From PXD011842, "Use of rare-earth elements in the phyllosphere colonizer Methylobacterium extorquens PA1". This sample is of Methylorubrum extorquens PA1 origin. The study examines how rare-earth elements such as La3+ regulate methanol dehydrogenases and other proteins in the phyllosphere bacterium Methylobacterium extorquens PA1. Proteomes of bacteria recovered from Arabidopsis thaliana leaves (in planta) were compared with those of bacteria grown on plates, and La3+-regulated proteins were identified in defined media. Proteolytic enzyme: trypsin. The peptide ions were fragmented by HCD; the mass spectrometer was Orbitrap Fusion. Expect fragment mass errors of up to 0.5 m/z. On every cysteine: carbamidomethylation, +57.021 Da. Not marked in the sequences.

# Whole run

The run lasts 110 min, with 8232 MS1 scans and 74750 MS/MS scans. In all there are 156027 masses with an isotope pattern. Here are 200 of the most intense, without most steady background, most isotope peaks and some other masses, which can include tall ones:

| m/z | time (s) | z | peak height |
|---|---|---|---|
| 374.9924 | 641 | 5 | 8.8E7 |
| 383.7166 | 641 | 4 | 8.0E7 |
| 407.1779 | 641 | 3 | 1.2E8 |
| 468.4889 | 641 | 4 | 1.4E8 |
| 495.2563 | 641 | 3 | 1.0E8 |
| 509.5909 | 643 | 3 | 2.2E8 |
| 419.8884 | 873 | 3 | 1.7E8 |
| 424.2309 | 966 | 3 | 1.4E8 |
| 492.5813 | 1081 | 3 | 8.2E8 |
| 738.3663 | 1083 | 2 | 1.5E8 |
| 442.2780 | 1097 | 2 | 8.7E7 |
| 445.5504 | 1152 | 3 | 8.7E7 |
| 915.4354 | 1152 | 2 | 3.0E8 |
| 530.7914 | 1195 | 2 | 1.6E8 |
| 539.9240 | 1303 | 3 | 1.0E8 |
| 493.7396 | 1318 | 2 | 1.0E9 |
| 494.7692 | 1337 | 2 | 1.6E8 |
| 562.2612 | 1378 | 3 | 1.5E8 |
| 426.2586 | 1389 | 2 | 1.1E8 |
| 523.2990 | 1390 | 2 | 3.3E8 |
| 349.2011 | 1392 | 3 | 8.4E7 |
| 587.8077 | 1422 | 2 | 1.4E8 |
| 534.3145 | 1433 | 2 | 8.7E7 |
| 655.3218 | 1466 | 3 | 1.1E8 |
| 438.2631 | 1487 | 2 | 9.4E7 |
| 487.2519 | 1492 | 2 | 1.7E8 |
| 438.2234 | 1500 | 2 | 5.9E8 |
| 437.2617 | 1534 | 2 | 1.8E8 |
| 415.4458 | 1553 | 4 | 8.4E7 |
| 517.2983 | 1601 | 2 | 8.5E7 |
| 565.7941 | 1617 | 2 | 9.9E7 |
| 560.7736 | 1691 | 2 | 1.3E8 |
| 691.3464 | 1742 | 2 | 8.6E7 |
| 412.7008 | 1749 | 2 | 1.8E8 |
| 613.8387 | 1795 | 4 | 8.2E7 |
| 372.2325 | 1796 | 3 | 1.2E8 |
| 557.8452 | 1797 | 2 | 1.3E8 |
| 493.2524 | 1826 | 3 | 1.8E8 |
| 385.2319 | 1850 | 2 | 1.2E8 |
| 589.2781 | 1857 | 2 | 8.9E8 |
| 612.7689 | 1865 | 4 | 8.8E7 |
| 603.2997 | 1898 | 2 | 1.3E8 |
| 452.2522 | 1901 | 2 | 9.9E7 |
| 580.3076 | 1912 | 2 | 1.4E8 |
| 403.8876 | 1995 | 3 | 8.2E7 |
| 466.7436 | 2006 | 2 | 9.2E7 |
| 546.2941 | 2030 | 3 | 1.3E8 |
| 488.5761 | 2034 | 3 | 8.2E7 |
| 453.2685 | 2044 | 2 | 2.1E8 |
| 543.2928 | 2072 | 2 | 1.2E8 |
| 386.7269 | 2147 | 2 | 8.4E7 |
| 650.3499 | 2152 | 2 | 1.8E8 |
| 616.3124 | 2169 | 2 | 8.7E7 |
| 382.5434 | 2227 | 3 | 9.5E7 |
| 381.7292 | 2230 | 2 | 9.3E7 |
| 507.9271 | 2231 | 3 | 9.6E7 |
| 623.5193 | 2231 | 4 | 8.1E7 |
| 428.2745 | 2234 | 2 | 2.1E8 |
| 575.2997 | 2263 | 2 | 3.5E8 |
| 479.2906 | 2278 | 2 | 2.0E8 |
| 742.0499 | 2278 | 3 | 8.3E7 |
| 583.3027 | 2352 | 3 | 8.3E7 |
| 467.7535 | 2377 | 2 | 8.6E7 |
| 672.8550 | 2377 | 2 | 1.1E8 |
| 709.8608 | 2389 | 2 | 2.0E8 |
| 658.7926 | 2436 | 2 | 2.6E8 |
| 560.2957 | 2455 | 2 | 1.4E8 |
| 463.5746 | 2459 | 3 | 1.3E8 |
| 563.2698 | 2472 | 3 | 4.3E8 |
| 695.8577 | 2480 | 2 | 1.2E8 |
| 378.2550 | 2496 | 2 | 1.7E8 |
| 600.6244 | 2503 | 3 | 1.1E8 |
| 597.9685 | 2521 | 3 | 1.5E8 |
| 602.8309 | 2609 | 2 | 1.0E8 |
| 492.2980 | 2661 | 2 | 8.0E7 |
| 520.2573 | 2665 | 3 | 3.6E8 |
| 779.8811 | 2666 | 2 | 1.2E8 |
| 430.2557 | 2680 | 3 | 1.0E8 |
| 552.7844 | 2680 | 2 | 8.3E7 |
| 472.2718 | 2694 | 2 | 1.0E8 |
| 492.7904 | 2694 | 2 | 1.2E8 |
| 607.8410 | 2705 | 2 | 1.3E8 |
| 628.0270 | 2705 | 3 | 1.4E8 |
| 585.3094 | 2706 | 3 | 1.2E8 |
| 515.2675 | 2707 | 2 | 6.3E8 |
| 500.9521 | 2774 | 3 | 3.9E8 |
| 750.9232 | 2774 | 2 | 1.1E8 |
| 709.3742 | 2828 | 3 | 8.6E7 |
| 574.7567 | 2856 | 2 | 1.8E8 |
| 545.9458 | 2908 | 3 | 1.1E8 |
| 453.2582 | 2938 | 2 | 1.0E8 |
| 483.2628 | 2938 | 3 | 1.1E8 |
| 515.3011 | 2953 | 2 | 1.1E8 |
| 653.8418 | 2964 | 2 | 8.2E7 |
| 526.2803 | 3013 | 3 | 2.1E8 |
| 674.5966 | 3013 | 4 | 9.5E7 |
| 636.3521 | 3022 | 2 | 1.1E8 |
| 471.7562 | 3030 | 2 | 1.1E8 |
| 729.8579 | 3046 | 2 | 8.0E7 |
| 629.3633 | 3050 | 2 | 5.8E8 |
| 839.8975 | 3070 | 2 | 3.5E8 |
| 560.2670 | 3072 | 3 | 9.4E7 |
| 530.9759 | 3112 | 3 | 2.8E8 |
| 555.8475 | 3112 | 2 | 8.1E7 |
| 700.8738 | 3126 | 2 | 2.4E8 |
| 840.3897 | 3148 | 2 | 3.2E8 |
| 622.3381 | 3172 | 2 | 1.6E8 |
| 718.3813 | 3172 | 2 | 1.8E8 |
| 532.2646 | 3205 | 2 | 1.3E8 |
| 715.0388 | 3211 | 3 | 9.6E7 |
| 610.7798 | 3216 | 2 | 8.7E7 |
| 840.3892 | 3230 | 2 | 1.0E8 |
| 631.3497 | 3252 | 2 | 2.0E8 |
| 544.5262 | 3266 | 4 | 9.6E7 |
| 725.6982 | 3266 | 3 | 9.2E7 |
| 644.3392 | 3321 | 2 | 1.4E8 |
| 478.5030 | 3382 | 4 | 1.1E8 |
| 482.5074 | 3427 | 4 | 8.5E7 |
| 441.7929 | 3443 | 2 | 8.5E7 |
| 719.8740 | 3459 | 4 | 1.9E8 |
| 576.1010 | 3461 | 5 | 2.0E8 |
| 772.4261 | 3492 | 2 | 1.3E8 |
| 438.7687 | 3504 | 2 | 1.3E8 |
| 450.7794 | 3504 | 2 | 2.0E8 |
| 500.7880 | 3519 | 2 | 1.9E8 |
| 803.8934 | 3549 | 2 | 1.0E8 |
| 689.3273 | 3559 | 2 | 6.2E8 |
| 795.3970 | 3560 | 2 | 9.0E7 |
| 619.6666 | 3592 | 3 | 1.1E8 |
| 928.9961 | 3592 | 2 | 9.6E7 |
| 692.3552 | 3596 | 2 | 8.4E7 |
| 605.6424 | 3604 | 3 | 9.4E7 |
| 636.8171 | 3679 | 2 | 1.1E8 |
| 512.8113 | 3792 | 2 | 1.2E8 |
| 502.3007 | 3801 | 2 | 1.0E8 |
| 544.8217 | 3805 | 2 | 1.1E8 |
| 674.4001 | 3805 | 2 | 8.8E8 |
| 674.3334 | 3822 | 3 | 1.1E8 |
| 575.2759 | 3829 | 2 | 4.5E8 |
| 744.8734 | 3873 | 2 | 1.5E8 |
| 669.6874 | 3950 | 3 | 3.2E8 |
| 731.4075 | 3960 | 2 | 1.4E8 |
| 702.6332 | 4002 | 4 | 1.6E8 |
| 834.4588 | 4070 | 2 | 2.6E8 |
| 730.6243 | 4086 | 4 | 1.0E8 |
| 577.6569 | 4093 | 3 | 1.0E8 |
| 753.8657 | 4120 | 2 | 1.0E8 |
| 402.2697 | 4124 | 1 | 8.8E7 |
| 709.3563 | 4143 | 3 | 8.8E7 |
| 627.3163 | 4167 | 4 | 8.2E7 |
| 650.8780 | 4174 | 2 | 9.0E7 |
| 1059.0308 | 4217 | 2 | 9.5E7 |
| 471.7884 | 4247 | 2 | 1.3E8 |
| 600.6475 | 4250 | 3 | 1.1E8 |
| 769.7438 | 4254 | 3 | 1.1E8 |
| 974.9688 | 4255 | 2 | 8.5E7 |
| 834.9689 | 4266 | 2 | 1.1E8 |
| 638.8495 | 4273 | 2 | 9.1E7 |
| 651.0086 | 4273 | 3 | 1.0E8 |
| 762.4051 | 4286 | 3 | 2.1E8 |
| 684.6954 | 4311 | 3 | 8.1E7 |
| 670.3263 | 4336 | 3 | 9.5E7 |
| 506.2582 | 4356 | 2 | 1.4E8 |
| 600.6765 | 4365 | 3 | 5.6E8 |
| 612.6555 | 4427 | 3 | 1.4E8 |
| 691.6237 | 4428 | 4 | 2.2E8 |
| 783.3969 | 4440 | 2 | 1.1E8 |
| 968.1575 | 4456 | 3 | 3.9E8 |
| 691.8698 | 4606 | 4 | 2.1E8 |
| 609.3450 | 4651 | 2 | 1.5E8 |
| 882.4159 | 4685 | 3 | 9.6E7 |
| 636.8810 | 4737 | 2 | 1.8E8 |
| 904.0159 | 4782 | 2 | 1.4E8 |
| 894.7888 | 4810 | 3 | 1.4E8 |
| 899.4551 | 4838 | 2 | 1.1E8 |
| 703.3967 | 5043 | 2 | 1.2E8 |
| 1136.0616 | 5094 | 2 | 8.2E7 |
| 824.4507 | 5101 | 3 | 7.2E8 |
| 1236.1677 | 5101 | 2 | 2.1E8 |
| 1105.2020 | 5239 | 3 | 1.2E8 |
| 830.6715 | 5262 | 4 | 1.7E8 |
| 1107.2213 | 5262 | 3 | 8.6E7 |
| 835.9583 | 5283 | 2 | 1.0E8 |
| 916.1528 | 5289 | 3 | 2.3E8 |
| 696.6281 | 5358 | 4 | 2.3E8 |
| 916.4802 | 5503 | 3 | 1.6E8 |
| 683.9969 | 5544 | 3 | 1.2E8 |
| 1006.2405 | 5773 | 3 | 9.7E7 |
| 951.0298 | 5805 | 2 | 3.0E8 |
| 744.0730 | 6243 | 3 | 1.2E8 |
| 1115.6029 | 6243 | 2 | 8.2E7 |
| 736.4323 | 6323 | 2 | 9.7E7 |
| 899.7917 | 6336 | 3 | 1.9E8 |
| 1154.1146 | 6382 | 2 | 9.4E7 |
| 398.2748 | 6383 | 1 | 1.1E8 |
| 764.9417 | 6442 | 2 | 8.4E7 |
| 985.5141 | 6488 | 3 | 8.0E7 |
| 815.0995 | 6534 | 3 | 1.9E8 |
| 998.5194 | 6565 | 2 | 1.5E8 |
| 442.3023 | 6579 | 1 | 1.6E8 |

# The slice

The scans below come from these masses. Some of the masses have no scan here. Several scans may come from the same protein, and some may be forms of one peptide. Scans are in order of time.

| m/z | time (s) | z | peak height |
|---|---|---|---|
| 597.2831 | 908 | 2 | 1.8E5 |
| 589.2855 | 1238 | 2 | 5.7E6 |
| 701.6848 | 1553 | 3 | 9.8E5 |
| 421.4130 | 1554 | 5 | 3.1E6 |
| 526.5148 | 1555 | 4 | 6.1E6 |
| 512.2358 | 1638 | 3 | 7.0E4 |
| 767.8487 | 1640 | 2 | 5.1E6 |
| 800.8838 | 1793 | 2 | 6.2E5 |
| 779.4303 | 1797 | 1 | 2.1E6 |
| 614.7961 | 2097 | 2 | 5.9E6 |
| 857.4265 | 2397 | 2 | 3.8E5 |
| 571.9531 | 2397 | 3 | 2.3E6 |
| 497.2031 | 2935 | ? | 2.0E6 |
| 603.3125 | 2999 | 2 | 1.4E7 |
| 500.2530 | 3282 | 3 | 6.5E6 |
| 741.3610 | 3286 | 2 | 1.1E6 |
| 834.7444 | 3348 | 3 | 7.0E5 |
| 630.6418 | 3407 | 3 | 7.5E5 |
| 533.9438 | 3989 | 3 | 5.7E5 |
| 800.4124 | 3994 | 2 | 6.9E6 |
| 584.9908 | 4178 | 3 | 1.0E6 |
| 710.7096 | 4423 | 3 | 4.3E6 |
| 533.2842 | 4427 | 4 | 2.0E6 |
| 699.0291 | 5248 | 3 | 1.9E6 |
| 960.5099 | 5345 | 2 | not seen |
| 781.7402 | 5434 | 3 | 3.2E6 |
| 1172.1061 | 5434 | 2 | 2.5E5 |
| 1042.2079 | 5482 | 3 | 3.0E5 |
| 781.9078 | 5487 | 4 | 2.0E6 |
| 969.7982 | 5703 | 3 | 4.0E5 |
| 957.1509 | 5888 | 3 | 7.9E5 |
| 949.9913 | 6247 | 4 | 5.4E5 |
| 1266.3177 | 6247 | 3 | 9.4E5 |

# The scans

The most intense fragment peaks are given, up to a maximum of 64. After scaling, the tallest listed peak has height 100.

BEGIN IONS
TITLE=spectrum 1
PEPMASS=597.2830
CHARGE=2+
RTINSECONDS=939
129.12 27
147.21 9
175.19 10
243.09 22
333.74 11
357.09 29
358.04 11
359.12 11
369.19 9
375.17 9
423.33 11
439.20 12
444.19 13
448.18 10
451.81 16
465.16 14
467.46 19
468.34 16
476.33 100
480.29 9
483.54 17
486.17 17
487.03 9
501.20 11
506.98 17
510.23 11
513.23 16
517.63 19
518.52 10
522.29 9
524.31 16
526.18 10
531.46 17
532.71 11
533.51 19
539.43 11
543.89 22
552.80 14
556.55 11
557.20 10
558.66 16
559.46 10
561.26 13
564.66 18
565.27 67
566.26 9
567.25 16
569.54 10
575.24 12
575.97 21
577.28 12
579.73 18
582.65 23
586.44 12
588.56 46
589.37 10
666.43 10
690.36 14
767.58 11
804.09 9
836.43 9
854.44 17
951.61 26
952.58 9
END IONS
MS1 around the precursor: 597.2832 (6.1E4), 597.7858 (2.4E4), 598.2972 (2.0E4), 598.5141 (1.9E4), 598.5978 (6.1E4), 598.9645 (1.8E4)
Top hit: AGNPSTM[+15.9949]SGVTR
Confidence in the match: very strong, 99%
Protein: Urease subunit alpha (ureC, A0A2N9AVL5, Methylorubrum extorquens)
Peak identities: 129.12 = b2+, 175.19 = y1+, 243.09 = b3+, 333.74 = y6++, 375.17 = y3+, 476.33 = y9++, 510.23 = b6-H2O+, 533.51 = y10++, 588.56 = parent-H2O++, 666.43 = y6+, 767.58 = y7+, 854.44 = y8+, 951.61 = y9+, 952.58 = y9+ 13C

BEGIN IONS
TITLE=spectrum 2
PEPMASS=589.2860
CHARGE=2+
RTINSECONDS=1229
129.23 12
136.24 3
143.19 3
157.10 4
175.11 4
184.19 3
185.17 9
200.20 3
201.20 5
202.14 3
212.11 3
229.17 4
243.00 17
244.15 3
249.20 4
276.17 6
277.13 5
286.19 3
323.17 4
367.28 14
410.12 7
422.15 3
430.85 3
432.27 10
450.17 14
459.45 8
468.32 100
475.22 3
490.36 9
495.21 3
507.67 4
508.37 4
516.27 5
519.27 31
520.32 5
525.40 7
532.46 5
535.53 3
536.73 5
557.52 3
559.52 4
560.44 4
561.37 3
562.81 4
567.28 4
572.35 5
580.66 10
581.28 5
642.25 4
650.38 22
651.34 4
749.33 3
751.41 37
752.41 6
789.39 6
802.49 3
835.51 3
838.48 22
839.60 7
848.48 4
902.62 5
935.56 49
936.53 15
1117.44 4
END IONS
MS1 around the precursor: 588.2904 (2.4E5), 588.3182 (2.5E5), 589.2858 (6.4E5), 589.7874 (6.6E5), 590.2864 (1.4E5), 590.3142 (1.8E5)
Relative to scan 1, this peptide measures about 15.99 Da lighter. Shared peaks include that scan's b2+, b3+ and y1+. Moved by the same mass, divided by the ion's charge: that scan's y6+ to 650.38, y7+ to 751.41, y8+ to 838.48, y9+ to 935.56, y9++ to 468.32.
Top hit: AGNPSTMSGVTR
Confidence in the match: very strong, 99%
Protein: Urease subunit alpha (ureC, A0A2N9AVL5, Methylorubrum extorquens)
Peak identities: 129.23 = b2+, 157.10 = y1-H2O+, 175.11 = y1+, 243.00 = b3+, 276.17 = y2+, 323.17 = b4-NH3+, 367.28 = y7-H2O++, 410.12 = b5-NH3+, 432.27 = y4+, 459.45 = y9-H2O++, 468.32 = y9++, 519.27 = y5+, 520.32 = y5+ 13C, 525.40 = y10++, 642.25 = b7-NH3+, 650.38 = y6+, 651.34 = y6+ 13C, 751.41 = y7+, 752.41 = y7+ 13C, 838.48 = y8+, 839.60 = y8+ 13C, 935.56 = y9+, 936.53 = y9+ 13C

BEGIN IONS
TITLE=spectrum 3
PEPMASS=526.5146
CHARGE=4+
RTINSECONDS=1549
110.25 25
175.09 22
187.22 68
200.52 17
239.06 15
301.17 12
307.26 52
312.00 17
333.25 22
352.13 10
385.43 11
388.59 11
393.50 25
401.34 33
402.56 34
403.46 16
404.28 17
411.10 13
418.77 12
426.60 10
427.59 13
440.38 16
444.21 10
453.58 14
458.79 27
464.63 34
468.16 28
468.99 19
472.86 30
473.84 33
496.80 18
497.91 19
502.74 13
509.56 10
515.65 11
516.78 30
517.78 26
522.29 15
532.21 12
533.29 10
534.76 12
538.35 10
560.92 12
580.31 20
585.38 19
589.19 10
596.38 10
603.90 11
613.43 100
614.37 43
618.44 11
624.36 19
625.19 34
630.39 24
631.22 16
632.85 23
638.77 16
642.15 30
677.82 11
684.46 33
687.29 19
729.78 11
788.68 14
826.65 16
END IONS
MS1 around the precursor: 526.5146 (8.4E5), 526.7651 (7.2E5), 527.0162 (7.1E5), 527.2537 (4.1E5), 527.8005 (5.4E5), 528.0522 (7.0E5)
Top hit: TIHTYHTEGAGGGHAPDIIR
Confidence in the match: very strong, 99%
Protein: Urease subunit alpha (ureC, A0A2N9AVL5, Methylorubrum extorquens)
Peak identities: 110.25 = immonium H, 175.09 = y1+, 187.22 = a2+, 307.26 = y5++, 401.34 = y3+, 496.80 = y10++ or y15+++, 560.92 = y12++, 596.38 = y5-NH3+, 613.43 = y5+, 614.37 = y5+ 13C, 625.19 = y13++, 684.46 = y6+

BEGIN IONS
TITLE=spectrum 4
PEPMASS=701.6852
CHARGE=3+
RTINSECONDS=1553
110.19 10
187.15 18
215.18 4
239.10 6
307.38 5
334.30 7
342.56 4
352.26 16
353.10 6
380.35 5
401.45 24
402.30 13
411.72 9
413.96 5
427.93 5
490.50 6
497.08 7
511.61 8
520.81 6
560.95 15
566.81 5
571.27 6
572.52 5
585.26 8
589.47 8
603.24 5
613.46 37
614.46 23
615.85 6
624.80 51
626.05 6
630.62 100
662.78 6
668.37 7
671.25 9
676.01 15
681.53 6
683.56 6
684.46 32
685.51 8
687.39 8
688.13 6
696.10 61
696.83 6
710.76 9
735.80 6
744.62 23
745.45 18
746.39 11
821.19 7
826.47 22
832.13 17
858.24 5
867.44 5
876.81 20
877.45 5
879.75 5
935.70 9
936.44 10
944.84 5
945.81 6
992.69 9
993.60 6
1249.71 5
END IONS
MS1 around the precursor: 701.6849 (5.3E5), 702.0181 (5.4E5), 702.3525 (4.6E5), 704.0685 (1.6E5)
Same neutral mass as scan 3, in a different charge state and at about the same time. Shared peaks include that scan's y3+, y5+, y5++, y6+ and y12++.
Top hit: TIHTYHTEGAGGGHAPDIIR
Confidence in the match: very strong, 99%
Protein: Urease subunit alpha (ureC, A0A2N9AVL5, Methylorubrum extorquens)
Peak identities: 110.19 = immonium H, 187.15 = a2+, 215.18 = b2+, 307.38 = y5++, 334.30 = b3-H2O+, 352.26 = b3+, 401.45 = y3+, 427.93 = b7++, 520.81 = b9++, 560.95 = y12++, 613.46 = y5+, 630.62 = y18+++, 676.01 = y14++, 684.46 = y6+, 685.51 = y6+ 13C, 696.10 = parent-H2O+++, 710.76 = b14++, 744.62 = y15++, 876.81 = y17++, 935.70 = y9+, 992.69 = y10+, 993.60 = y10+ 13C, 1249.71 = y13+

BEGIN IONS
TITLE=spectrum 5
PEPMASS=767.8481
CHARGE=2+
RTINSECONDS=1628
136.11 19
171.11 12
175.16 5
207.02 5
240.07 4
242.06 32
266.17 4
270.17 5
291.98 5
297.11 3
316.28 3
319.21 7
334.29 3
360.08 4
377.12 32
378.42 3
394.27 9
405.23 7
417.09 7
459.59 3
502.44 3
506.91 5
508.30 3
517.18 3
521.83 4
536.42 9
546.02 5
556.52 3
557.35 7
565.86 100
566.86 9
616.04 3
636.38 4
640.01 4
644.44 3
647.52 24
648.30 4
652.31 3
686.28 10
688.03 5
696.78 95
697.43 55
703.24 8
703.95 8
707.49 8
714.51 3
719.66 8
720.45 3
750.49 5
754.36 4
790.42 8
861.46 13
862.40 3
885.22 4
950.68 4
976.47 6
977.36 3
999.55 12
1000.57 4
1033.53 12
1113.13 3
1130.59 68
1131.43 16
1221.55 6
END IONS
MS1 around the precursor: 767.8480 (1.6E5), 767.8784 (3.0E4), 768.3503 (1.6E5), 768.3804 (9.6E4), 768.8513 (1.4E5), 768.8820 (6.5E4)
Top hit: LGAYPGDASGNDNQR
Confidence in the match: very strong, 99%
Protein: Urease subunit alpha (ureC, A0A2N9AVL5, Methylorubrum extorquens)
Peak identities: 136.11 = immonium Y, 171.11 = b2+, 175.16 = y1+, 242.06 = b3+, 377.12 = a4+, 405.23 = b4+, 417.09 = y3+, 502.44 = b5+, 565.86 = y11++, 647.52 = y12++, 686.28 = y6-NH3+, 703.24 = y6+, 790.42 = y7+, 861.46 = y8+, 862.40 = y8+ 13C, 976.47 = y9+, 977.36 = y9+ 13C, 1033.53 = y10+, 1130.59 = y11+, 1131.43 = y11+ 13C

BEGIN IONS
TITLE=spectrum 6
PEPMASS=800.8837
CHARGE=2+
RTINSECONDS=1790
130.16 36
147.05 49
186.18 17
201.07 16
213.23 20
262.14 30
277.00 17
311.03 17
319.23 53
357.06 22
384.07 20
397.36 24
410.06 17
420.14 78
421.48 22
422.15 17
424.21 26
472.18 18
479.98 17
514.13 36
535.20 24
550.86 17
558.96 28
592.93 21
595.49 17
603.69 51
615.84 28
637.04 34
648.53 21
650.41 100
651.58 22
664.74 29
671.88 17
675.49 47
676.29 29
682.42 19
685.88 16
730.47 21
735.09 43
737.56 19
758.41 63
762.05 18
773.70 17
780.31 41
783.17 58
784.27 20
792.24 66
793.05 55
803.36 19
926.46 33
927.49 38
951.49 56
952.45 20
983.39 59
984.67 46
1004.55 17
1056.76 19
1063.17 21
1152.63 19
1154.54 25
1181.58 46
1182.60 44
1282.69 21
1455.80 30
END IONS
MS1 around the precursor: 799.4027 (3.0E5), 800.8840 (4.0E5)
Top hit: RQYSDLYGPTTGDK
Confidence in the match: very strong, 99%
Protein: Urease subunit alpha (ureC, A0A2N9AVL5, Methylorubrum extorquens)
Peak identities: 147.05 = y1+, 262.14 = y2+, 319.23 = y3+, 420.14 = y4+ or a3+, 535.20 = b4+, 650.41 = b5+, 651.58 = b5+ 13C, 675.49 = y7+, 792.24 = parent-H2O++, 926.46 = b7+, 951.49 = y9+, 952.45 = y9+ 13C, 983.39 = b8+, 1181.58 = b10+, 1282.69 = b11+

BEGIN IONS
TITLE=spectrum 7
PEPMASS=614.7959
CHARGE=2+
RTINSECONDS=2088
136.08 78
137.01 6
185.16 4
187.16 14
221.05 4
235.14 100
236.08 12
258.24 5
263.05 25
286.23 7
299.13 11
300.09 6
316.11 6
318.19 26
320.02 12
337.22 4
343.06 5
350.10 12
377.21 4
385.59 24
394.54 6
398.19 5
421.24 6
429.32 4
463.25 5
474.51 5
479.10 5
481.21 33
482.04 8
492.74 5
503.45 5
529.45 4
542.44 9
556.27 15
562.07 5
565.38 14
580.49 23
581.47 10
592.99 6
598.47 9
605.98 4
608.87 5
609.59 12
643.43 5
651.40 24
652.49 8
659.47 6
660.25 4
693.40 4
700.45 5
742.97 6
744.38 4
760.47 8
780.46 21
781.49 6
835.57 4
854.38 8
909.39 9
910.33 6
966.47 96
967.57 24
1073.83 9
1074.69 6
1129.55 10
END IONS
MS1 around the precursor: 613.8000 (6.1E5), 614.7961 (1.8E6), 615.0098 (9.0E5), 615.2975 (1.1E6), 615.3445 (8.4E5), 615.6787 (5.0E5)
Top hit: VYGEEAVYGGGK
Confidence in the match: very strong, 99%
Protein: Urease subunit alpha (ureC, A0A2N9AVL5, Methylorubrum extorquens)
Peak identities: 136.08 = immonium Y, 187.16 = y2-NH3+, 235.14 = a2+, 263.05 = b2+, 318.19 = y4+, 421.24 = a4+, 463.25 = y5-H2O+, 481.21 = y5+, 482.04 = y5+ 13C, 556.27 = y11-H2O++, 565.38 = y11++, 580.49 = y6+, 581.47 = y6+ 13C, 605.98 = parent-H2O++, 651.40 = y7+, 652.49 = y7+ 13C, 780.46 = y8+, 781.49 = y8+ 13C, 909.39 = y9+, 910.33 = y9+ 13C, 966.47 = y10+, 967.57 = y10+ 13C, 1129.55 = y11+

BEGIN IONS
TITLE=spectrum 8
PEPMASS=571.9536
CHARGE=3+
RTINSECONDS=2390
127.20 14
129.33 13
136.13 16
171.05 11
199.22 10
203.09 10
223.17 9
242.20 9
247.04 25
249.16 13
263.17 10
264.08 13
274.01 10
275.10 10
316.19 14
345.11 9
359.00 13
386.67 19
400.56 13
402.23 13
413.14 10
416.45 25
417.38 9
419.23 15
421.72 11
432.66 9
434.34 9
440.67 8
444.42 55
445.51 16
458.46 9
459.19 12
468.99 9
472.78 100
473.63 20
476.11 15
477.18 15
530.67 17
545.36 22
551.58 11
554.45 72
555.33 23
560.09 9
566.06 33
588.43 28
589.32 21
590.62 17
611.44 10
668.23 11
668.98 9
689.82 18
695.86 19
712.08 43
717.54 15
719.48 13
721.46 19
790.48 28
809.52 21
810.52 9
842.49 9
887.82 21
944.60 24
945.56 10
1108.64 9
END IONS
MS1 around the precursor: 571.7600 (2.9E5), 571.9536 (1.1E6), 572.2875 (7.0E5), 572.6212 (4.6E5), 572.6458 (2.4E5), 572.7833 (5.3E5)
Top hit: QYSDLYGPTTGDKIR
Confidence in the match: very strong, 99%
Protein: Urease subunit alpha (ureC, A0A2N9AVL5, Methylorubrum extorquens)
Peak identities: 136.13 = immonium Y, 416.45 = y3+, 417.38 = y3+ 13C, 444.42 = y8++, 472.78 = y9++, 477.18 = b4-NH3+, 554.45 = y10++, 566.06 = parent-H2O+++, 588.43 = y5+, 712.08 = y13++, 790.48 = y7+, 944.60 = y9+, 945.56 = y9+ 13C

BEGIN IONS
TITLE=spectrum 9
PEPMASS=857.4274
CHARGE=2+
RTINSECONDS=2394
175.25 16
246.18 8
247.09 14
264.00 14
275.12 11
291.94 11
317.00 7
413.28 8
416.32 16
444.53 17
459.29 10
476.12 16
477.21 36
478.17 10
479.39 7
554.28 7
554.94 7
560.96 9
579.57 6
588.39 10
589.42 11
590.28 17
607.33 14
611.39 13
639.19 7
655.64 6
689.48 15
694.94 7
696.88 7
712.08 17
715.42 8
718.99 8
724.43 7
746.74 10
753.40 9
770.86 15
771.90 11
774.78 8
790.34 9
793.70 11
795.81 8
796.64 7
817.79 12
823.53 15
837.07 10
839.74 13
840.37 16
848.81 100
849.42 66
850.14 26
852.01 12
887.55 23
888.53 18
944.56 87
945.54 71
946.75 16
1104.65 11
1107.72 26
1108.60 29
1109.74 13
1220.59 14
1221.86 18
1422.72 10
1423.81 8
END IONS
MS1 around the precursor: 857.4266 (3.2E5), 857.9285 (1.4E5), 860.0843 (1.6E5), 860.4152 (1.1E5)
The same neutral mass as scan 8, in a different charge state and at about the same time. Recurring here: that scan's y3+, y5+, y8++, y9+, y10++ and y13++.
Top hit: QYSDLYGPTTGDKIR
Confidence in the match: very strong, 99%
Protein: Urease subunit alpha (ureC, A0A2N9AVL5, Methylorubrum extorquens)
Peak identities: 175.25 = y1+, 275.12 = b2-NH3+, 416.32 = y3+, 444.53 = y8++, 477.21 = b4-NH3+, 478.17 = b4-NH3+ 13C, 554.28 = y10++, 588.39 = y5+, 589.42 = b5-H2O+, 590.28 = b5-NH3+, 607.33 = b5+, 689.48 = y6+, 712.08 = y13++, 753.40 = b6-NH3+, 793.70 = y14++, 848.81 = parent-H2O++, 887.55 = y8+, 944.56 = y9+, 1107.72 = y10+, 1108.60 = b10-H2O+, 1109.74 = b10-H2O+ 13C, 1220.59 = y11+, 1422.72 = y13+, 1423.81 = y13+ 13C

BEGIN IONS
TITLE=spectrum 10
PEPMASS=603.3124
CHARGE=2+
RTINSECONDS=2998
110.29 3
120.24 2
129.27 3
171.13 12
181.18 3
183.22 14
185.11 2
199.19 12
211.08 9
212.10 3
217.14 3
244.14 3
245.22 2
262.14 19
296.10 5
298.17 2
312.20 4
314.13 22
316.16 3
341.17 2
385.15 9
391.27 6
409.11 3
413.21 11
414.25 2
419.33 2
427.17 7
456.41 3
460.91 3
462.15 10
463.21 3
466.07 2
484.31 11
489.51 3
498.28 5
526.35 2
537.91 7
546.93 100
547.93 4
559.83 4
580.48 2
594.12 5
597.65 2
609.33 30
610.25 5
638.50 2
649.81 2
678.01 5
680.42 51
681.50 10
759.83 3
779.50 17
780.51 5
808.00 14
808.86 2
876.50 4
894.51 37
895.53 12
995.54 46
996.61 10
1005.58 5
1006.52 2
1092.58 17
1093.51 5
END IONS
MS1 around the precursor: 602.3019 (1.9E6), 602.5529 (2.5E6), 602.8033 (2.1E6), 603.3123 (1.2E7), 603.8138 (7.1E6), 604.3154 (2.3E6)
Top hit: IPTDVAFAESR
Confidence in the match: very strong, 99%
Protein: Urease subunit alpha (ureC, A0A2N9AVL5, Methylorubrum extorquens)
Peak identities: 120.24 = immonium F, 183.22 = a2+, 211.08 = b2+, 244.14 = y2-H2O+, 262.14 = y2+, 312.20 = b3+, 391.27 = y3+, 427.17 = b4+, 462.15 = y4+, 463.21 = y4+ 13C, 526.35 = b5+, 546.93 = y10++, 609.33 = y5+, 610.25 = y5+ 13C, 680.42 = y6+, 681.50 = y6+ 13C, 779.50 = y7+, 780.51 = y7+ 13C, 876.50 = y8-H2O+, 894.51 = y8+, 895.53 = y8+ 13C, 995.54 = y9+, 996.61 = y9+ 13C, 1092.58 = y10+, 1093.51 = y10+ 13C

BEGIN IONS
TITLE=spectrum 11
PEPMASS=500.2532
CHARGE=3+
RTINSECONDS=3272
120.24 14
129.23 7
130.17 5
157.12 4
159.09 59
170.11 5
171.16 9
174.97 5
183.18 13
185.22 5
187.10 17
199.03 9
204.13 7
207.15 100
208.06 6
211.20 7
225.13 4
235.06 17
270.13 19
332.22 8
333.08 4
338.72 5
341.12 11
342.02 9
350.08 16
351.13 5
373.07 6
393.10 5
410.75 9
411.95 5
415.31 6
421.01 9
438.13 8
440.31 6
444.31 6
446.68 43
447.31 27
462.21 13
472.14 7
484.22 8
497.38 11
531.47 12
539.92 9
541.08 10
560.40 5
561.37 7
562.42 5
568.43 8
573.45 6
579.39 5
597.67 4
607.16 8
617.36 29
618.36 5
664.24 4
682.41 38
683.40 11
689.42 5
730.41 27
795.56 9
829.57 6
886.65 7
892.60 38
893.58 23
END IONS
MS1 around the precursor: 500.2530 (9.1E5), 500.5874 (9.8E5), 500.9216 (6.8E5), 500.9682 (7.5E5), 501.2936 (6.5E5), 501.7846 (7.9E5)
Top hit: SFDAWPINAGVHGK
Confidence in the match: very strong, 99%
Protein: a variant or close relative of Urease subunit alpha (ureC, A0A2N9AVL5, Methylorubrum extorquens)
Peak identities: 120.24 = immonium F, 129.23 = y1-H2O+, 159.09 = immonium W, 171.16 = y3++, 187.10 = y2-NH3+, 204.13 = y2+, 207.15 = a2+, 235.06 = b2+, 332.22 = b3-H2O+, 341.12 = y3+, 350.08 = b3+, 351.13 = b3+ 13C, 440.31 = y4+, 446.68 = y9++, 497.38 = y5+, 539.92 = y10++, 568.43 = y6+, 607.16 = b5+, 682.41 = y7+, 683.40 = y7+ 13C, 795.56 = y8+, 892.60 = y9+, 893.58 = y9+ 13C

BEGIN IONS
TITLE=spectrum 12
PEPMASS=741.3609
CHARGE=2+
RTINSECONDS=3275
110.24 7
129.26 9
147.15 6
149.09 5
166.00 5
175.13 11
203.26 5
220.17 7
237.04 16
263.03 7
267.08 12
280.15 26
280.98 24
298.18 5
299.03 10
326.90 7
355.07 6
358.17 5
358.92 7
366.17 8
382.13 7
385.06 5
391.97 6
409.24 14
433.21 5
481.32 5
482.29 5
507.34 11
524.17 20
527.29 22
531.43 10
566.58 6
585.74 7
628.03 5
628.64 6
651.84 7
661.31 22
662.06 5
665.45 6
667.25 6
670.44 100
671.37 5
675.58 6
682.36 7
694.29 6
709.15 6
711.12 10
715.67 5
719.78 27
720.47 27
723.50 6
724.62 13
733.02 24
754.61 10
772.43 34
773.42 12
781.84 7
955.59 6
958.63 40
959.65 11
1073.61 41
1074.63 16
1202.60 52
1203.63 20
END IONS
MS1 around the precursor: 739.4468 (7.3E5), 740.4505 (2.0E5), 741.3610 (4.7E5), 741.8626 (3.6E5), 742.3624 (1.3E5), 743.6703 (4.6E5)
Top hit: [+43.0058]-VHEDWGSTPAAIR
Confidence in the match: strong, 90%
Protein: Urease subunit alpha (ureC, A0A2N9AVL5, Methylorubrum extorquens)
Peak identities: 175.13 = y1+, 280.15 = b2+, 358.17 = y7++, 409.24 = b3+, 524.17 = b4+, 527.29 = y5+, 661.31 = y12-H2O++, 670.44 = y12++, 682.36 = a5+, 772.43 = y8+, 773.42 = y8+ 13C, 958.63 = y9+, 959.65 = y9+ 13C, 1073.61 = y10+, 1074.63 = y10+ 13C, 1202.60 = y11+, 1203.63 = y11+ 13C

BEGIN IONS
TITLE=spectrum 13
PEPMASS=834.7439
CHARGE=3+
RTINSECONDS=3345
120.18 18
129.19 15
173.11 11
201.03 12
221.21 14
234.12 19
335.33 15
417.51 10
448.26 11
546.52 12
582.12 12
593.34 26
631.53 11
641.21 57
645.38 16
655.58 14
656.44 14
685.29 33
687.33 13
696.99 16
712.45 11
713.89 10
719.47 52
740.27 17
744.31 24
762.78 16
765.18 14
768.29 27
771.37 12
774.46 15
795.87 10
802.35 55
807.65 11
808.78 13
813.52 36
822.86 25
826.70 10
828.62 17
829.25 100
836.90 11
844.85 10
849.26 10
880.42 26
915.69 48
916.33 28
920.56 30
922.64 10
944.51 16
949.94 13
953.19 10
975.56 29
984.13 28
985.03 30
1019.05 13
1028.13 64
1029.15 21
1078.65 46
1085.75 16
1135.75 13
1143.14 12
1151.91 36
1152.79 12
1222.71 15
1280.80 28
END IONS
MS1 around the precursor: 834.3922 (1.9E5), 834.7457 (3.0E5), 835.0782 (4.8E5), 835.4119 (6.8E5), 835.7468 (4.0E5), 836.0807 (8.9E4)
Top hit: VTFTSHAAYEDGIVDRYELTSK
Confidence in the match: very strong, 99%
Protein: Urease subunit alpha (ureC, A0A2N9AVL5, Methylorubrum extorquens)
Peak identities: 120.18 = immonium F, 173.11 = a2+, 201.03 = b2+, 234.12 = y2+, 335.33 = y3+, 448.26 = y4+, 641.21 = y11++, 685.29 = y18+++, 696.99 = b13++, 719.47 = y19+++, 740.27 = y6+, 744.31 = b7+, 762.78 = y13++, 768.29 = y20+++, 844.85 = y14++, 880.42 = y15++, 915.69 = y16++, 984.13 = y17++, 1028.13 = b18++, 1151.91 = y20++, 1280.80 = y11+

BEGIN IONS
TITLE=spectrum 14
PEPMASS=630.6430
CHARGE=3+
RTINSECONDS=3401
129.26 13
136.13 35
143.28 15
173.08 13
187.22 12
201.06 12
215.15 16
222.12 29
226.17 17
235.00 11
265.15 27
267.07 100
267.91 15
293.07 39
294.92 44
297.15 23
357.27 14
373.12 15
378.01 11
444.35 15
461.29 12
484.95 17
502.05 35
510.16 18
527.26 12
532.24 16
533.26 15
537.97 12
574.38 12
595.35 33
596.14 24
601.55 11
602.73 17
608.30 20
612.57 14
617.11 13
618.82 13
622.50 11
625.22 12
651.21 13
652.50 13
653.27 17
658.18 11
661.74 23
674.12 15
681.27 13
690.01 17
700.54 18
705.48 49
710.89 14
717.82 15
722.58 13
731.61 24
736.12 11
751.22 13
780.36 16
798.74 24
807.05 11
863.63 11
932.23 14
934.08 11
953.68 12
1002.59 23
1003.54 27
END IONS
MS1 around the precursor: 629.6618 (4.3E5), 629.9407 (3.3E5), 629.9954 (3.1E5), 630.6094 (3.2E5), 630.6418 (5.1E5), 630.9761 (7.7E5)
Top hit: MYYEAETPSLPHNPLK
Confidence in the match: strong, 90%
Protein: Uncharacterized protein (TK0001_3557, A0A1P8QUE8, Methylorubrum extorquens)
Peak identities: 136.13 = immonium Y, 267.07 = a2+, 294.92 = b2+, 357.27 = y3+, 502.05 = y9++, 608.30 = y5+, 617.11 = y11++, 652.50 = y12++, 658.18 = b5+, 705.48 = y6+, 798.74 = y14++, 1002.59 = y9+

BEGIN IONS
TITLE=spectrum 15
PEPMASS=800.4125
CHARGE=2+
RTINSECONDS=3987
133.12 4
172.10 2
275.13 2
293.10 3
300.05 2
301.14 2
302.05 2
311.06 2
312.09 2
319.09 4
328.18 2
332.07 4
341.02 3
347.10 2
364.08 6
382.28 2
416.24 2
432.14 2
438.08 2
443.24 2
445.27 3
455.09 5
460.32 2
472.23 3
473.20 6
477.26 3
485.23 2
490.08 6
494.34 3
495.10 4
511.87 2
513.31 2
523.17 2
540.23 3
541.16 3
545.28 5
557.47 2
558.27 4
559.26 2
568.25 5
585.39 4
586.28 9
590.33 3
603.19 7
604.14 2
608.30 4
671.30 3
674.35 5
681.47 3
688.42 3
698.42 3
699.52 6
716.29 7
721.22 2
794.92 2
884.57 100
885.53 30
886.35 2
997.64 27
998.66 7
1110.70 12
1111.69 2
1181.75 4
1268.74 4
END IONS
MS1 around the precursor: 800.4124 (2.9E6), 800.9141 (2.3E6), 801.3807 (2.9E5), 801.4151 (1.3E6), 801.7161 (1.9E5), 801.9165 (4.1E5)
Top hit: GNCSALLPIEEQIR
Confidence in the match: very strong, 99%
Protein: Urease subunit alpha (ureC, A0A2N9AVL5, Methylorubrum extorquens)
Peak identities: 172.10 = b2+, 332.07 = b3+, 416.24 = y3+, 472.23 = b5-H2O+, 473.20 = b5-NH3+, 490.08 = b5+, 545.28 = y4+, 586.28 = b6-NH3+, 603.19 = b6+, 604.14 = b6+ 13C, 674.35 = y5+, 688.42 = a7+, 698.42 = b7-H2O+, 716.29 = b7+, 884.57 = y7+, 885.53 = y7+ 13C, 997.64 = y8+, 998.66 = y8+ 13C, 1110.70 = y9+, 1111.69 = y9+ 13C, 1181.75 = y10+, 1268.74 = y11+

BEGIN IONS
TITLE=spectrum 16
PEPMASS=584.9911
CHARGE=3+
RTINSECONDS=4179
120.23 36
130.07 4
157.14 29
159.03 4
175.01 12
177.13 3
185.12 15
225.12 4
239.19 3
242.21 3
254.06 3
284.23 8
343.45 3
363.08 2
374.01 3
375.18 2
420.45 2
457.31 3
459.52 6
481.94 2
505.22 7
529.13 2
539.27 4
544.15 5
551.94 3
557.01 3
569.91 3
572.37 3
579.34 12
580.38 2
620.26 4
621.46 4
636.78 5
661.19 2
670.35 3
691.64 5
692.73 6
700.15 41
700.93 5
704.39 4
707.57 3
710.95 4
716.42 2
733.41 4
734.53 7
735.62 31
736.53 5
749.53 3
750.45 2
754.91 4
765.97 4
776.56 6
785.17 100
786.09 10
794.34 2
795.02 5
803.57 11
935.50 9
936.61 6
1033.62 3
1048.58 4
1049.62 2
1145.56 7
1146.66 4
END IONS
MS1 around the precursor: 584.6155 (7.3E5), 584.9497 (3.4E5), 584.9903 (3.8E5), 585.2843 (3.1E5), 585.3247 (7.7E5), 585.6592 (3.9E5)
Top hit: AIVAPRPIGWISAMDR
Confidence in the match: very strong, 99%
Protein: Uncharacterized protein (TK0001_3557, A0A1P8QUE8, Methylorubrum extorquens)
Peak identities: 157.14 = a2+ or y1-H2O+, 159.03 = immonium W, 175.01 = y1+, 185.12 = b2+, 284.23 = b3+, 700.15 = y12++, 735.62 = y13++, 785.17 = y14++, 935.50 = y8+, 936.61 = y8+ 13C, 1048.58 = y9+, 1049.62 = y9+ 13C, 1145.56 = y10+, 1146.66 = y10+ 13C

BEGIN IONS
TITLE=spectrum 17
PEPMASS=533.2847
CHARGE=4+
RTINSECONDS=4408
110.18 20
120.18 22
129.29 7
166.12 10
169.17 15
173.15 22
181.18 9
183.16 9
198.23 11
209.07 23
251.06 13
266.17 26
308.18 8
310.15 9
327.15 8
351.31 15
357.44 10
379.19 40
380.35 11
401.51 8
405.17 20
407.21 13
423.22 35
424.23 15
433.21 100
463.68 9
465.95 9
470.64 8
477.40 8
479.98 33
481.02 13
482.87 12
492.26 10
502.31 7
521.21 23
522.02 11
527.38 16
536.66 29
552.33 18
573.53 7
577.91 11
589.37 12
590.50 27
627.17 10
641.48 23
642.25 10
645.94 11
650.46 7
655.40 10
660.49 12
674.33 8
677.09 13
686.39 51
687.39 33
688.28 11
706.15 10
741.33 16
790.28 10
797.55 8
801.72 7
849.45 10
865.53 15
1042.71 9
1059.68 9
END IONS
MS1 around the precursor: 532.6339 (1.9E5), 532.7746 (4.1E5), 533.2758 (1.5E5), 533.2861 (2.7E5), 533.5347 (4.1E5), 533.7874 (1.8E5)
Top hit: HATIEPATHLPLAQLHFFS
Confidence in the match: very strong, 99%
Protein: Urease subunit alpha (ureC, A0A2N9AVL5, Methylorubrum extorquens)
Peak identities: 120.18 = immonium F, 181.18 = a2+, 209.07 = b2+, 310.15 = b3+, 405.17 = b4-H2O+, 423.22 = b4+, 479.98 = b9++, 527.38 = b10-H2O++ or y14+++, 536.66 = b10++, 552.33 = b5+, 577.91 = b16+++ or y10-H2O++, 641.48 = b12++ or y17+++, 650.46 = y5+, 655.40 = y11++, 677.09 = b13++, 706.15 = y12++, 741.33 = y13++ or b14++, 790.28 = y14++, 797.55 = b15++, 849.45 = y7+, 1059.68 = y9+

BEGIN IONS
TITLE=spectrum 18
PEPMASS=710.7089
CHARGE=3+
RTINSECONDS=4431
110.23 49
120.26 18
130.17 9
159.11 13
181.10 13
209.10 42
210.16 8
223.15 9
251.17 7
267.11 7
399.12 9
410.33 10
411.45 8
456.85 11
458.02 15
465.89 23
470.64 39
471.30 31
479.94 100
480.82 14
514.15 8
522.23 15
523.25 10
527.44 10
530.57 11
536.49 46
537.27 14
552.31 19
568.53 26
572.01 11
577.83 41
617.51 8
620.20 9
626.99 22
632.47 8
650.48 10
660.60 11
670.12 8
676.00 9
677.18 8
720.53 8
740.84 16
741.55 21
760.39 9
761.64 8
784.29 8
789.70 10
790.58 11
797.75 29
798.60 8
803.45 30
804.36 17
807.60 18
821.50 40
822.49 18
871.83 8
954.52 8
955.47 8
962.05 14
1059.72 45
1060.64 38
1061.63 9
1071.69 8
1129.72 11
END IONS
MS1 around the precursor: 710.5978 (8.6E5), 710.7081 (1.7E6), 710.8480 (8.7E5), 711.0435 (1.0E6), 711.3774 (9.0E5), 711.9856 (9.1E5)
Same neutral mass as scan 17, in a different charge state and at about the same time. Recurring here: scan 17's b2+, b5+, b9++, b10++, b15++, y5+ and y9+.
Top hit: HATIEPATHLPLAQLHFFS
Confidence in the match: very strong, 99%
Protein: Urease subunit alpha (ureC, A0A2N9AVL5, Methylorubrum extorquens)
Peak identities: 110.23 = immonium H, 181.10 = a2+, 209.10 = b2+, 479.94 = b9++, 530.57 = y9++, 536.49 = b10++, 537.27 = y4+, 552.31 = b5+, 577.83 = b16+++ or y10-H2O++, 626.99 = b17+++, 650.48 = y5+, 676.00 = b18+++, 720.53 = b7+, 740.84 = b14++, 741.55 = y13++, 760.39 = y6-H2O+, 797.75 = b15++, 803.45 = b8-H2O+, 804.36 = b8-H2O+ 13C, 821.50 = b8+, 822.49 = b8+ 13C, 1059.72 = y9+, 1060.64 = y9+ 13C, 1071.69 = b10+

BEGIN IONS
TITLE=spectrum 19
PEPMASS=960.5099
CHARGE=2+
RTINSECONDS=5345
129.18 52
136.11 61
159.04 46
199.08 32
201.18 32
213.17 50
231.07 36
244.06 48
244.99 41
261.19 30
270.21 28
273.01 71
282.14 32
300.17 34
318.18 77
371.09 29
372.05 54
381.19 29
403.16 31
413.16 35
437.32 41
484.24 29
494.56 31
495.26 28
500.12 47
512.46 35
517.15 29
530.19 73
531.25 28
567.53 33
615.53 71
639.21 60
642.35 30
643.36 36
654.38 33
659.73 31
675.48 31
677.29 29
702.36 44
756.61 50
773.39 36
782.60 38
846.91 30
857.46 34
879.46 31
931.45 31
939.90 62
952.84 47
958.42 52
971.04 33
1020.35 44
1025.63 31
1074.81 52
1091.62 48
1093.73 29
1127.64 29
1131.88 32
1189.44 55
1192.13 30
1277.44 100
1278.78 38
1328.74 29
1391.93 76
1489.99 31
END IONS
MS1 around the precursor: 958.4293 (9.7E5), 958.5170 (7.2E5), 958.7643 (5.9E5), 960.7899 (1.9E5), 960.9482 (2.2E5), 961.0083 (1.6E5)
Top hit: MADLVLWEPAFFGAKPK
Confidence in the match: very strong, 99%
Protein: Urease subunit alpha (ureC, A0A2N9AVL5, Methylorubrum extorquens)
Peak identities: 159.04 = immonium W, 244.06 = y2+, 318.18 = b3+, 372.05 = y3+, 413.16 = b4-H2O+, 500.12 = y5+, 530.19 = b5+, 531.25 = b5+ 13C, 639.21 = y11++, 643.36 = b6+, 958.42 = b8+, 1091.62 = y10+, 1277.44 = y11+, 1489.99 = y13+

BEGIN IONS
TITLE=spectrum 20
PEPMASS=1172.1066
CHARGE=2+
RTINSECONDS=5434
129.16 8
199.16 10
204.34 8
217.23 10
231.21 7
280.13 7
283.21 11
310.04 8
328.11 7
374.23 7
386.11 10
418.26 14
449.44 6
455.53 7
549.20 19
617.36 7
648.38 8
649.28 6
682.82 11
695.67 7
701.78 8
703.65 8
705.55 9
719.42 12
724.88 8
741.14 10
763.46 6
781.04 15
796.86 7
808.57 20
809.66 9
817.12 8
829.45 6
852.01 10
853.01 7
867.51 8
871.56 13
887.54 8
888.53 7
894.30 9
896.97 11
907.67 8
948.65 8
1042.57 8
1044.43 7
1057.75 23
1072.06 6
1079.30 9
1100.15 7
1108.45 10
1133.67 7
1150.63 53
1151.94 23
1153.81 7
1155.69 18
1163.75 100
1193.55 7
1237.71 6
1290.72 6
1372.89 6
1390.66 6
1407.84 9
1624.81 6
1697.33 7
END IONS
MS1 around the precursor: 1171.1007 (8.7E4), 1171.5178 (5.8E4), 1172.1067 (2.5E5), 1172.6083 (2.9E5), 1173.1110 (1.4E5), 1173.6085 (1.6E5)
Top hit: NDRLPVIEVNPETFAVMVDGK
Confidence in the match: very strong, 99%
Protein: Urease subunit alpha (ureC, A0A2N9AVL5, Methylorubrum extorquens)
Peak identities: 129.16 = y1-H2O+, 204.34 = y2+, 386.11 = b3+, 418.26 = y4+, 549.20 = y5+, 648.38 = y6+, 719.42 = y7+, 808.57 = b7+, 809.66 = b7+ 13C, 1057.75 = y19++, 1133.67 = b10-NH3+, 1150.63 = b10+, 1193.55 = y11+, 1290.72 = y12-NH3+, 1624.81 = b14+

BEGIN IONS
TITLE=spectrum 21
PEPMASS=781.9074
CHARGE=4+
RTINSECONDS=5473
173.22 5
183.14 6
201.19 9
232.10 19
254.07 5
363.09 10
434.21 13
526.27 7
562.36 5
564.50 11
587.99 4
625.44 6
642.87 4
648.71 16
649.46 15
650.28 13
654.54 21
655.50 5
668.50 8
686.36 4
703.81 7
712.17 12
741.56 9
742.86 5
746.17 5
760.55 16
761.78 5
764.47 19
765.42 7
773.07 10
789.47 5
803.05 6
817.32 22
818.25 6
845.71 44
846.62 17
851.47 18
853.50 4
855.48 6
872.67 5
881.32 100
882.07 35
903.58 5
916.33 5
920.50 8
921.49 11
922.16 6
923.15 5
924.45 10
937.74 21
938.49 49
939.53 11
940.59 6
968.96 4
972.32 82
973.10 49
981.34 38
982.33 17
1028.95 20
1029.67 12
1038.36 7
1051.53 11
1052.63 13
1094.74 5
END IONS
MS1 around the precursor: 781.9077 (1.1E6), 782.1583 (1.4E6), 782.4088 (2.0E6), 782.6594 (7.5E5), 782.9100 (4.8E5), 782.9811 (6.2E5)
Top hit: VRAETIAAENVLHDLGAISILSSDSQAMGR
Confidence in the match: very strong, 99%
Protein: Urease subunit alpha (ureC, A0A2N9AVL5, Methylorubrum extorquens)
Peak identities: 232.10 = y2+, 363.09 = y3+, 434.21 = y4+, 562.36 = y5+, 654.54 = b19+++, 741.56 = b7+, 760.55 = b14++, 764.47 = y7+, 765.42 = y7+ 13C, 817.32 = b15++, 845.71 = b16++, 851.47 = y8+, 881.32 = b17++, 924.45 = b9-NH3+, 937.74 = b18++, 938.49 = y9+, 939.53 = y9+ 13C, 972.32 = b19-H2O++, 981.34 = b19++, 1051.53 = y10+

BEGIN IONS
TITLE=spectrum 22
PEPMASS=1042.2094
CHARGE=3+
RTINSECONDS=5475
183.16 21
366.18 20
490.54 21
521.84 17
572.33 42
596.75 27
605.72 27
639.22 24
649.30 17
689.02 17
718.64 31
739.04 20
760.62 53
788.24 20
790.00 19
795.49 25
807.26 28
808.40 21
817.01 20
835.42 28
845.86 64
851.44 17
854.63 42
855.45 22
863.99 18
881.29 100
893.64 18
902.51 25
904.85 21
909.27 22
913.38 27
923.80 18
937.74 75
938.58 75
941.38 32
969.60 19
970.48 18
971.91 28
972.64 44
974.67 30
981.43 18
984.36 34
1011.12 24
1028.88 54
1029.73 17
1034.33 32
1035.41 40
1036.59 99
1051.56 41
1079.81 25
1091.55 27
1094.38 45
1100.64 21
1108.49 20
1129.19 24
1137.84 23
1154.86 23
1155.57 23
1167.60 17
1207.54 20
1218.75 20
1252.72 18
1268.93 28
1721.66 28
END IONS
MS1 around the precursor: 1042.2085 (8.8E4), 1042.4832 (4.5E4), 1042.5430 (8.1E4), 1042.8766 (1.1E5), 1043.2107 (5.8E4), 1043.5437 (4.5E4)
Same neutral mass as scan 21, at another charge and at about the same time. Shared peaks include that scan's b15++, b16++, b17++, b18++, b19++, y8+, y9+ and y10+.
Top hit: VRAETIAAENVLHDLGAISILSSDSQAMGR
Confidence in the match: strong, 90%
Protein: Urease subunit alpha (ureC, A0A2N9AVL5, Methylorubrum extorquens)
Peak identities: 649.30 = y6+, 718.64 = y14++, 760.62 = b14++, 795.49 = b8-NH3+ or y23+++, 817.01 = b15++, 845.86 = b16++, 851.44 = y8+, 881.29 = b17++, 937.74 = b18++, 938.58 = y9+, 941.38 = b9+, 981.43 = b19++, 984.36 = b29+++, 1028.88 = b20-H2O++, 1035.41 = y20++, 1036.59 = parent-H2O+++, 1051.56 = y10+, 1094.38 = b21++, 1137.84 = b22++, 1154.86 = b11+

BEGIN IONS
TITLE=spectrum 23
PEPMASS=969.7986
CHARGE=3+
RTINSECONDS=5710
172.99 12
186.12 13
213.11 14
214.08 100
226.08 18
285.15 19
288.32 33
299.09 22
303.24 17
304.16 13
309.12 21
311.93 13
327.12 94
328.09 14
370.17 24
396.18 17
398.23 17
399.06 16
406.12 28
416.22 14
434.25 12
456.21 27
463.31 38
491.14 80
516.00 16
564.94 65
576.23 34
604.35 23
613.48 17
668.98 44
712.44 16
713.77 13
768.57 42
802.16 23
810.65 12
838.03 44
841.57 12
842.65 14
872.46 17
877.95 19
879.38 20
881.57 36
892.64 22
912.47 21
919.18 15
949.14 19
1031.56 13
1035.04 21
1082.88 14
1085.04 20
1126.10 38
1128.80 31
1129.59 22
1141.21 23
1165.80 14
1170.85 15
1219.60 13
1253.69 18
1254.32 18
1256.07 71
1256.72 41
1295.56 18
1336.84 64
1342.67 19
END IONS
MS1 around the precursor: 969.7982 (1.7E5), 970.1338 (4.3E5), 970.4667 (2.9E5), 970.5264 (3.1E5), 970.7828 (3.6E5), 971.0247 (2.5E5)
Top hit: VNLAPYSFFNAVGGEPDMVMFSSSGRK
Confidence in the match: strong, 90%
Protein: Uncharacterized protein (TK0001_3557, A0A1P8QUE8, Methylorubrum extorquens)
Peak identities: 186.12 = a2+, 214.08 = b2+, 285.15 = y2-H2O+, 303.24 = y2+, 327.12 = b3+, 398.23 = b4+, 491.14 = y13+++, 604.35 = y6-NH3+, 768.57 = y7+, 842.65 = y16++, 877.95 = y17++, 892.64 = b8+, 1256.07 = y23++

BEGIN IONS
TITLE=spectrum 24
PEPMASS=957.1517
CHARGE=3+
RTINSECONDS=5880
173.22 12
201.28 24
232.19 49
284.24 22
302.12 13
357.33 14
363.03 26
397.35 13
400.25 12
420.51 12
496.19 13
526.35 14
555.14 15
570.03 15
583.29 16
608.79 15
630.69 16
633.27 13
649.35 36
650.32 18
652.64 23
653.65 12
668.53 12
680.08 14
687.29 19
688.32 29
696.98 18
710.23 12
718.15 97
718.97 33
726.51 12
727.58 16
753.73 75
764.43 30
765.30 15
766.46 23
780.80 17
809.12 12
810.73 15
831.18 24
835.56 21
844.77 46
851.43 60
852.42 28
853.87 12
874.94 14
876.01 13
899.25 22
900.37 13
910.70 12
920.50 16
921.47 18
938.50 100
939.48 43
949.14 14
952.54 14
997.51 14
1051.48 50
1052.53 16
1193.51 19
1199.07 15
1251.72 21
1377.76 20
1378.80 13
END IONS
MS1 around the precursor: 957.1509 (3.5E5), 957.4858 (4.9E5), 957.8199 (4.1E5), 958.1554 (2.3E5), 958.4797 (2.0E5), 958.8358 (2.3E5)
Relative to scan 21, this peptide measures about 255.17 Da lighter. Shared peaks include that scan's y2+, y7+, y8+, y9+ and y10+. Shifted by that mass, divided by the ion's charge: scan 21's b16++ to 718.15 (b14++ here), b17++ to 753.73 (b15++ here).
Top hit: AETIAAENVLHDLGAISILSSDSQAMGR
Confidence in the match: very strong, 99%
Protein: Urease subunit alpha (ureC, A0A2N9AVL5, Methylorubrum extorquens)
Peak identities: 201.28 = b2+, 232.19 = y2+, 284.24 = b3-H2O+, 302.12 = b3+, 397.35 = b4-H2O+, 526.35 = y10++, 649.35 = y6+, 650.32 = y6+ 13C, 718.15 = b14++, 753.73 = b15++, 764.43 = y7+, 765.30 = y7+ 13C, 844.77 = b17-H2O++, 851.43 = y8+, 852.42 = y8+ 13C, 920.50 = y18-H2O++ or y9-H2O+, 921.47 = y9-NH3+, 938.50 = y9+, 939.48 = y9+ 13C, 1051.48 = y10+, 1052.53 = y10+ 13C, 1251.72 = y12+, 1377.76 = b13+, 1378.80 = b13+ 13C

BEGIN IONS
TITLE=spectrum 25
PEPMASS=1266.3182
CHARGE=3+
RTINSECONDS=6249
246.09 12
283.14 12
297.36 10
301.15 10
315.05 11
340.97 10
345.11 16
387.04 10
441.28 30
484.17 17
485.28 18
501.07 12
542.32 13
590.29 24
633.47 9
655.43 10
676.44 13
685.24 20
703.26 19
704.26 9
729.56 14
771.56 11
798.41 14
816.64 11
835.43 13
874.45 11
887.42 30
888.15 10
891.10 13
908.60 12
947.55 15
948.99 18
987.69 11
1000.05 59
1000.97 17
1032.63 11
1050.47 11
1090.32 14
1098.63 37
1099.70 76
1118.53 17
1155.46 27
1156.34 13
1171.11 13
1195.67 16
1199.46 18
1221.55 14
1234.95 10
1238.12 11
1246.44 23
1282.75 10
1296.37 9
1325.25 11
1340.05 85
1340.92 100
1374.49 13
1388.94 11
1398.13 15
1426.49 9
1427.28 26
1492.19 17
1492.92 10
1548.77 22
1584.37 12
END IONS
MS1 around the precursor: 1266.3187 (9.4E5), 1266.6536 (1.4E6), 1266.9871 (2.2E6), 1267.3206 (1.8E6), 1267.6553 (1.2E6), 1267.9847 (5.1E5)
Top hit: GGMISWAIMGDPNASLPTPQPVVYRPMFGALGPAVAK
Confidence in the match: strong, 90%
Protein: Urease subunit alpha (ureC, A0A2N9AVL5, Methylorubrum extorquens)
Peak identities: 246.09 = b3+, 485.28 = y5+, 542.32 = y6+, 655.43 = y7+, 685.24 = b7-H2O+, 703.26 = b7+, 704.26 = b7+ 13C, 798.41 = b8-H2O+, 887.42 = y17++ or y26-H2O+++, 947.55 = b9+, 948.99 = b19++, 1000.05 = y19++, 1098.63 = y21++, 1155.46 = y22++, 1340.05 = y26++

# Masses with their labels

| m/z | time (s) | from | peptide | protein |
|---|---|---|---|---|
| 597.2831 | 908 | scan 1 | AGNPSTM[+15.9949]SGVTR | ureC |
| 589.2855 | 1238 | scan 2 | AGNPSTMSGVTR | ureC |
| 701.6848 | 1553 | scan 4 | TIHTYHTEGAGGGHAPDIIR | ureC |
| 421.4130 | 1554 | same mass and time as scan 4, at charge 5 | TIHTYHTEGAGGGHAPDIIR | ureC |
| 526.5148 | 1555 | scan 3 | TIHTYHTEGAGGGHAPDIIR | ureC |
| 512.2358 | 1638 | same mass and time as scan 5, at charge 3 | LGAYPGDASGNDNQR | ureC |
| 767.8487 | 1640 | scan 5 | LGAYPGDASGNDNQR | ureC |
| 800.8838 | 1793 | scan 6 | RQYSDLYGPTTGDK | ureC |
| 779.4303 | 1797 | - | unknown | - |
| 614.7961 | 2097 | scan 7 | VYGEEAVYGGGK | ureC |
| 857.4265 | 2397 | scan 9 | QYSDLYGPTTGDKIR | ureC |
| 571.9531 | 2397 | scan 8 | QYSDLYGPTTGDKIR | ureC |
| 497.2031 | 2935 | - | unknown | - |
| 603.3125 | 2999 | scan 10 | IPTDVAFAESR | ureC |
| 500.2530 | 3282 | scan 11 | SFDAWPINAGVHGK | a variant or close relative of ureC |
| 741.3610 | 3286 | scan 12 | [+43.0058]-VHEDWGSTPAAIR | ureC |
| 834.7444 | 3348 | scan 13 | VTFTSHAAYEDGIVDRYELTSK | ureC |
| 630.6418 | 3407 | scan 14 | MYYEAETPSLPHNPLK | Uncharacterized protein (A0A1P8QUE8) |
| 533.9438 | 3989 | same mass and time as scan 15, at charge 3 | GNCSALLPIEEQIR | ureC |
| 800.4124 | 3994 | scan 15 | GNCSALLPIEEQIR | ureC |
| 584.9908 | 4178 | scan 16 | AIVAPRPIGWISAMDR | Uncharacterized protein (A0A1P8QUE8) |
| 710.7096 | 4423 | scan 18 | HATIEPATHLPLAQLHFFS | ureC |
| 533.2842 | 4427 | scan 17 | HATIEPATHLPLAQLHFFS | ureC |
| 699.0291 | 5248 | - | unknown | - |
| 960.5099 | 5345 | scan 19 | MADLVLWEPAFFGAKPK | ureC |
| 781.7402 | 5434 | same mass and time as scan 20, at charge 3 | NDRLPVIEVNPETFAVMVDGK | ureC |
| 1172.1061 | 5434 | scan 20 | NDRLPVIEVNPETFAVMVDGK | ureC |
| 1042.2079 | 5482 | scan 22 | VRAETIAAENVLHDLGAISILSSDSQAMGR | ureC |
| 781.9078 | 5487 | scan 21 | VRAETIAAENVLHDLGAISILSSDSQAMGR | ureC |
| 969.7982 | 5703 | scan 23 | VNLAPYSFFNAVGGEPDMVMFSSSGRK | Uncharacterized protein (A0A1P8QUE8) |
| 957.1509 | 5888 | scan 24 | AETIAAENVLHDLGAISILSSDSQAMGR | ureC |
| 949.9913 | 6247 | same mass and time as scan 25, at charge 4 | GGMISWAIMGDPNASLPTPQPVVYRPMFGALGPAVAK | ureC |
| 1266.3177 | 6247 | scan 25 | GGMISWAIMGDPNASLPTPQPVVYRPMFGALGPAVAK | ureC |

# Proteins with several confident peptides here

- Scans 1, 2, 3, 4, 5, 6, 7, 8, 9, 10, 11, 12, 13, 15, 17, 18, 19, 20, 21, 22, 24 and 25: 17 peptides of Urease subunit alpha (ureC, A0A2N9AVL5, Methylorubrum extorquens) or of its close relatives.
- Scans 14, 16 and 23: 3 peptides of Uncharacterized protein (TK0001_3557, A0A1P8QUE8, Methylorubrum extorquens). These scans cover residues 1-32 and 36-62 of its 201 residues.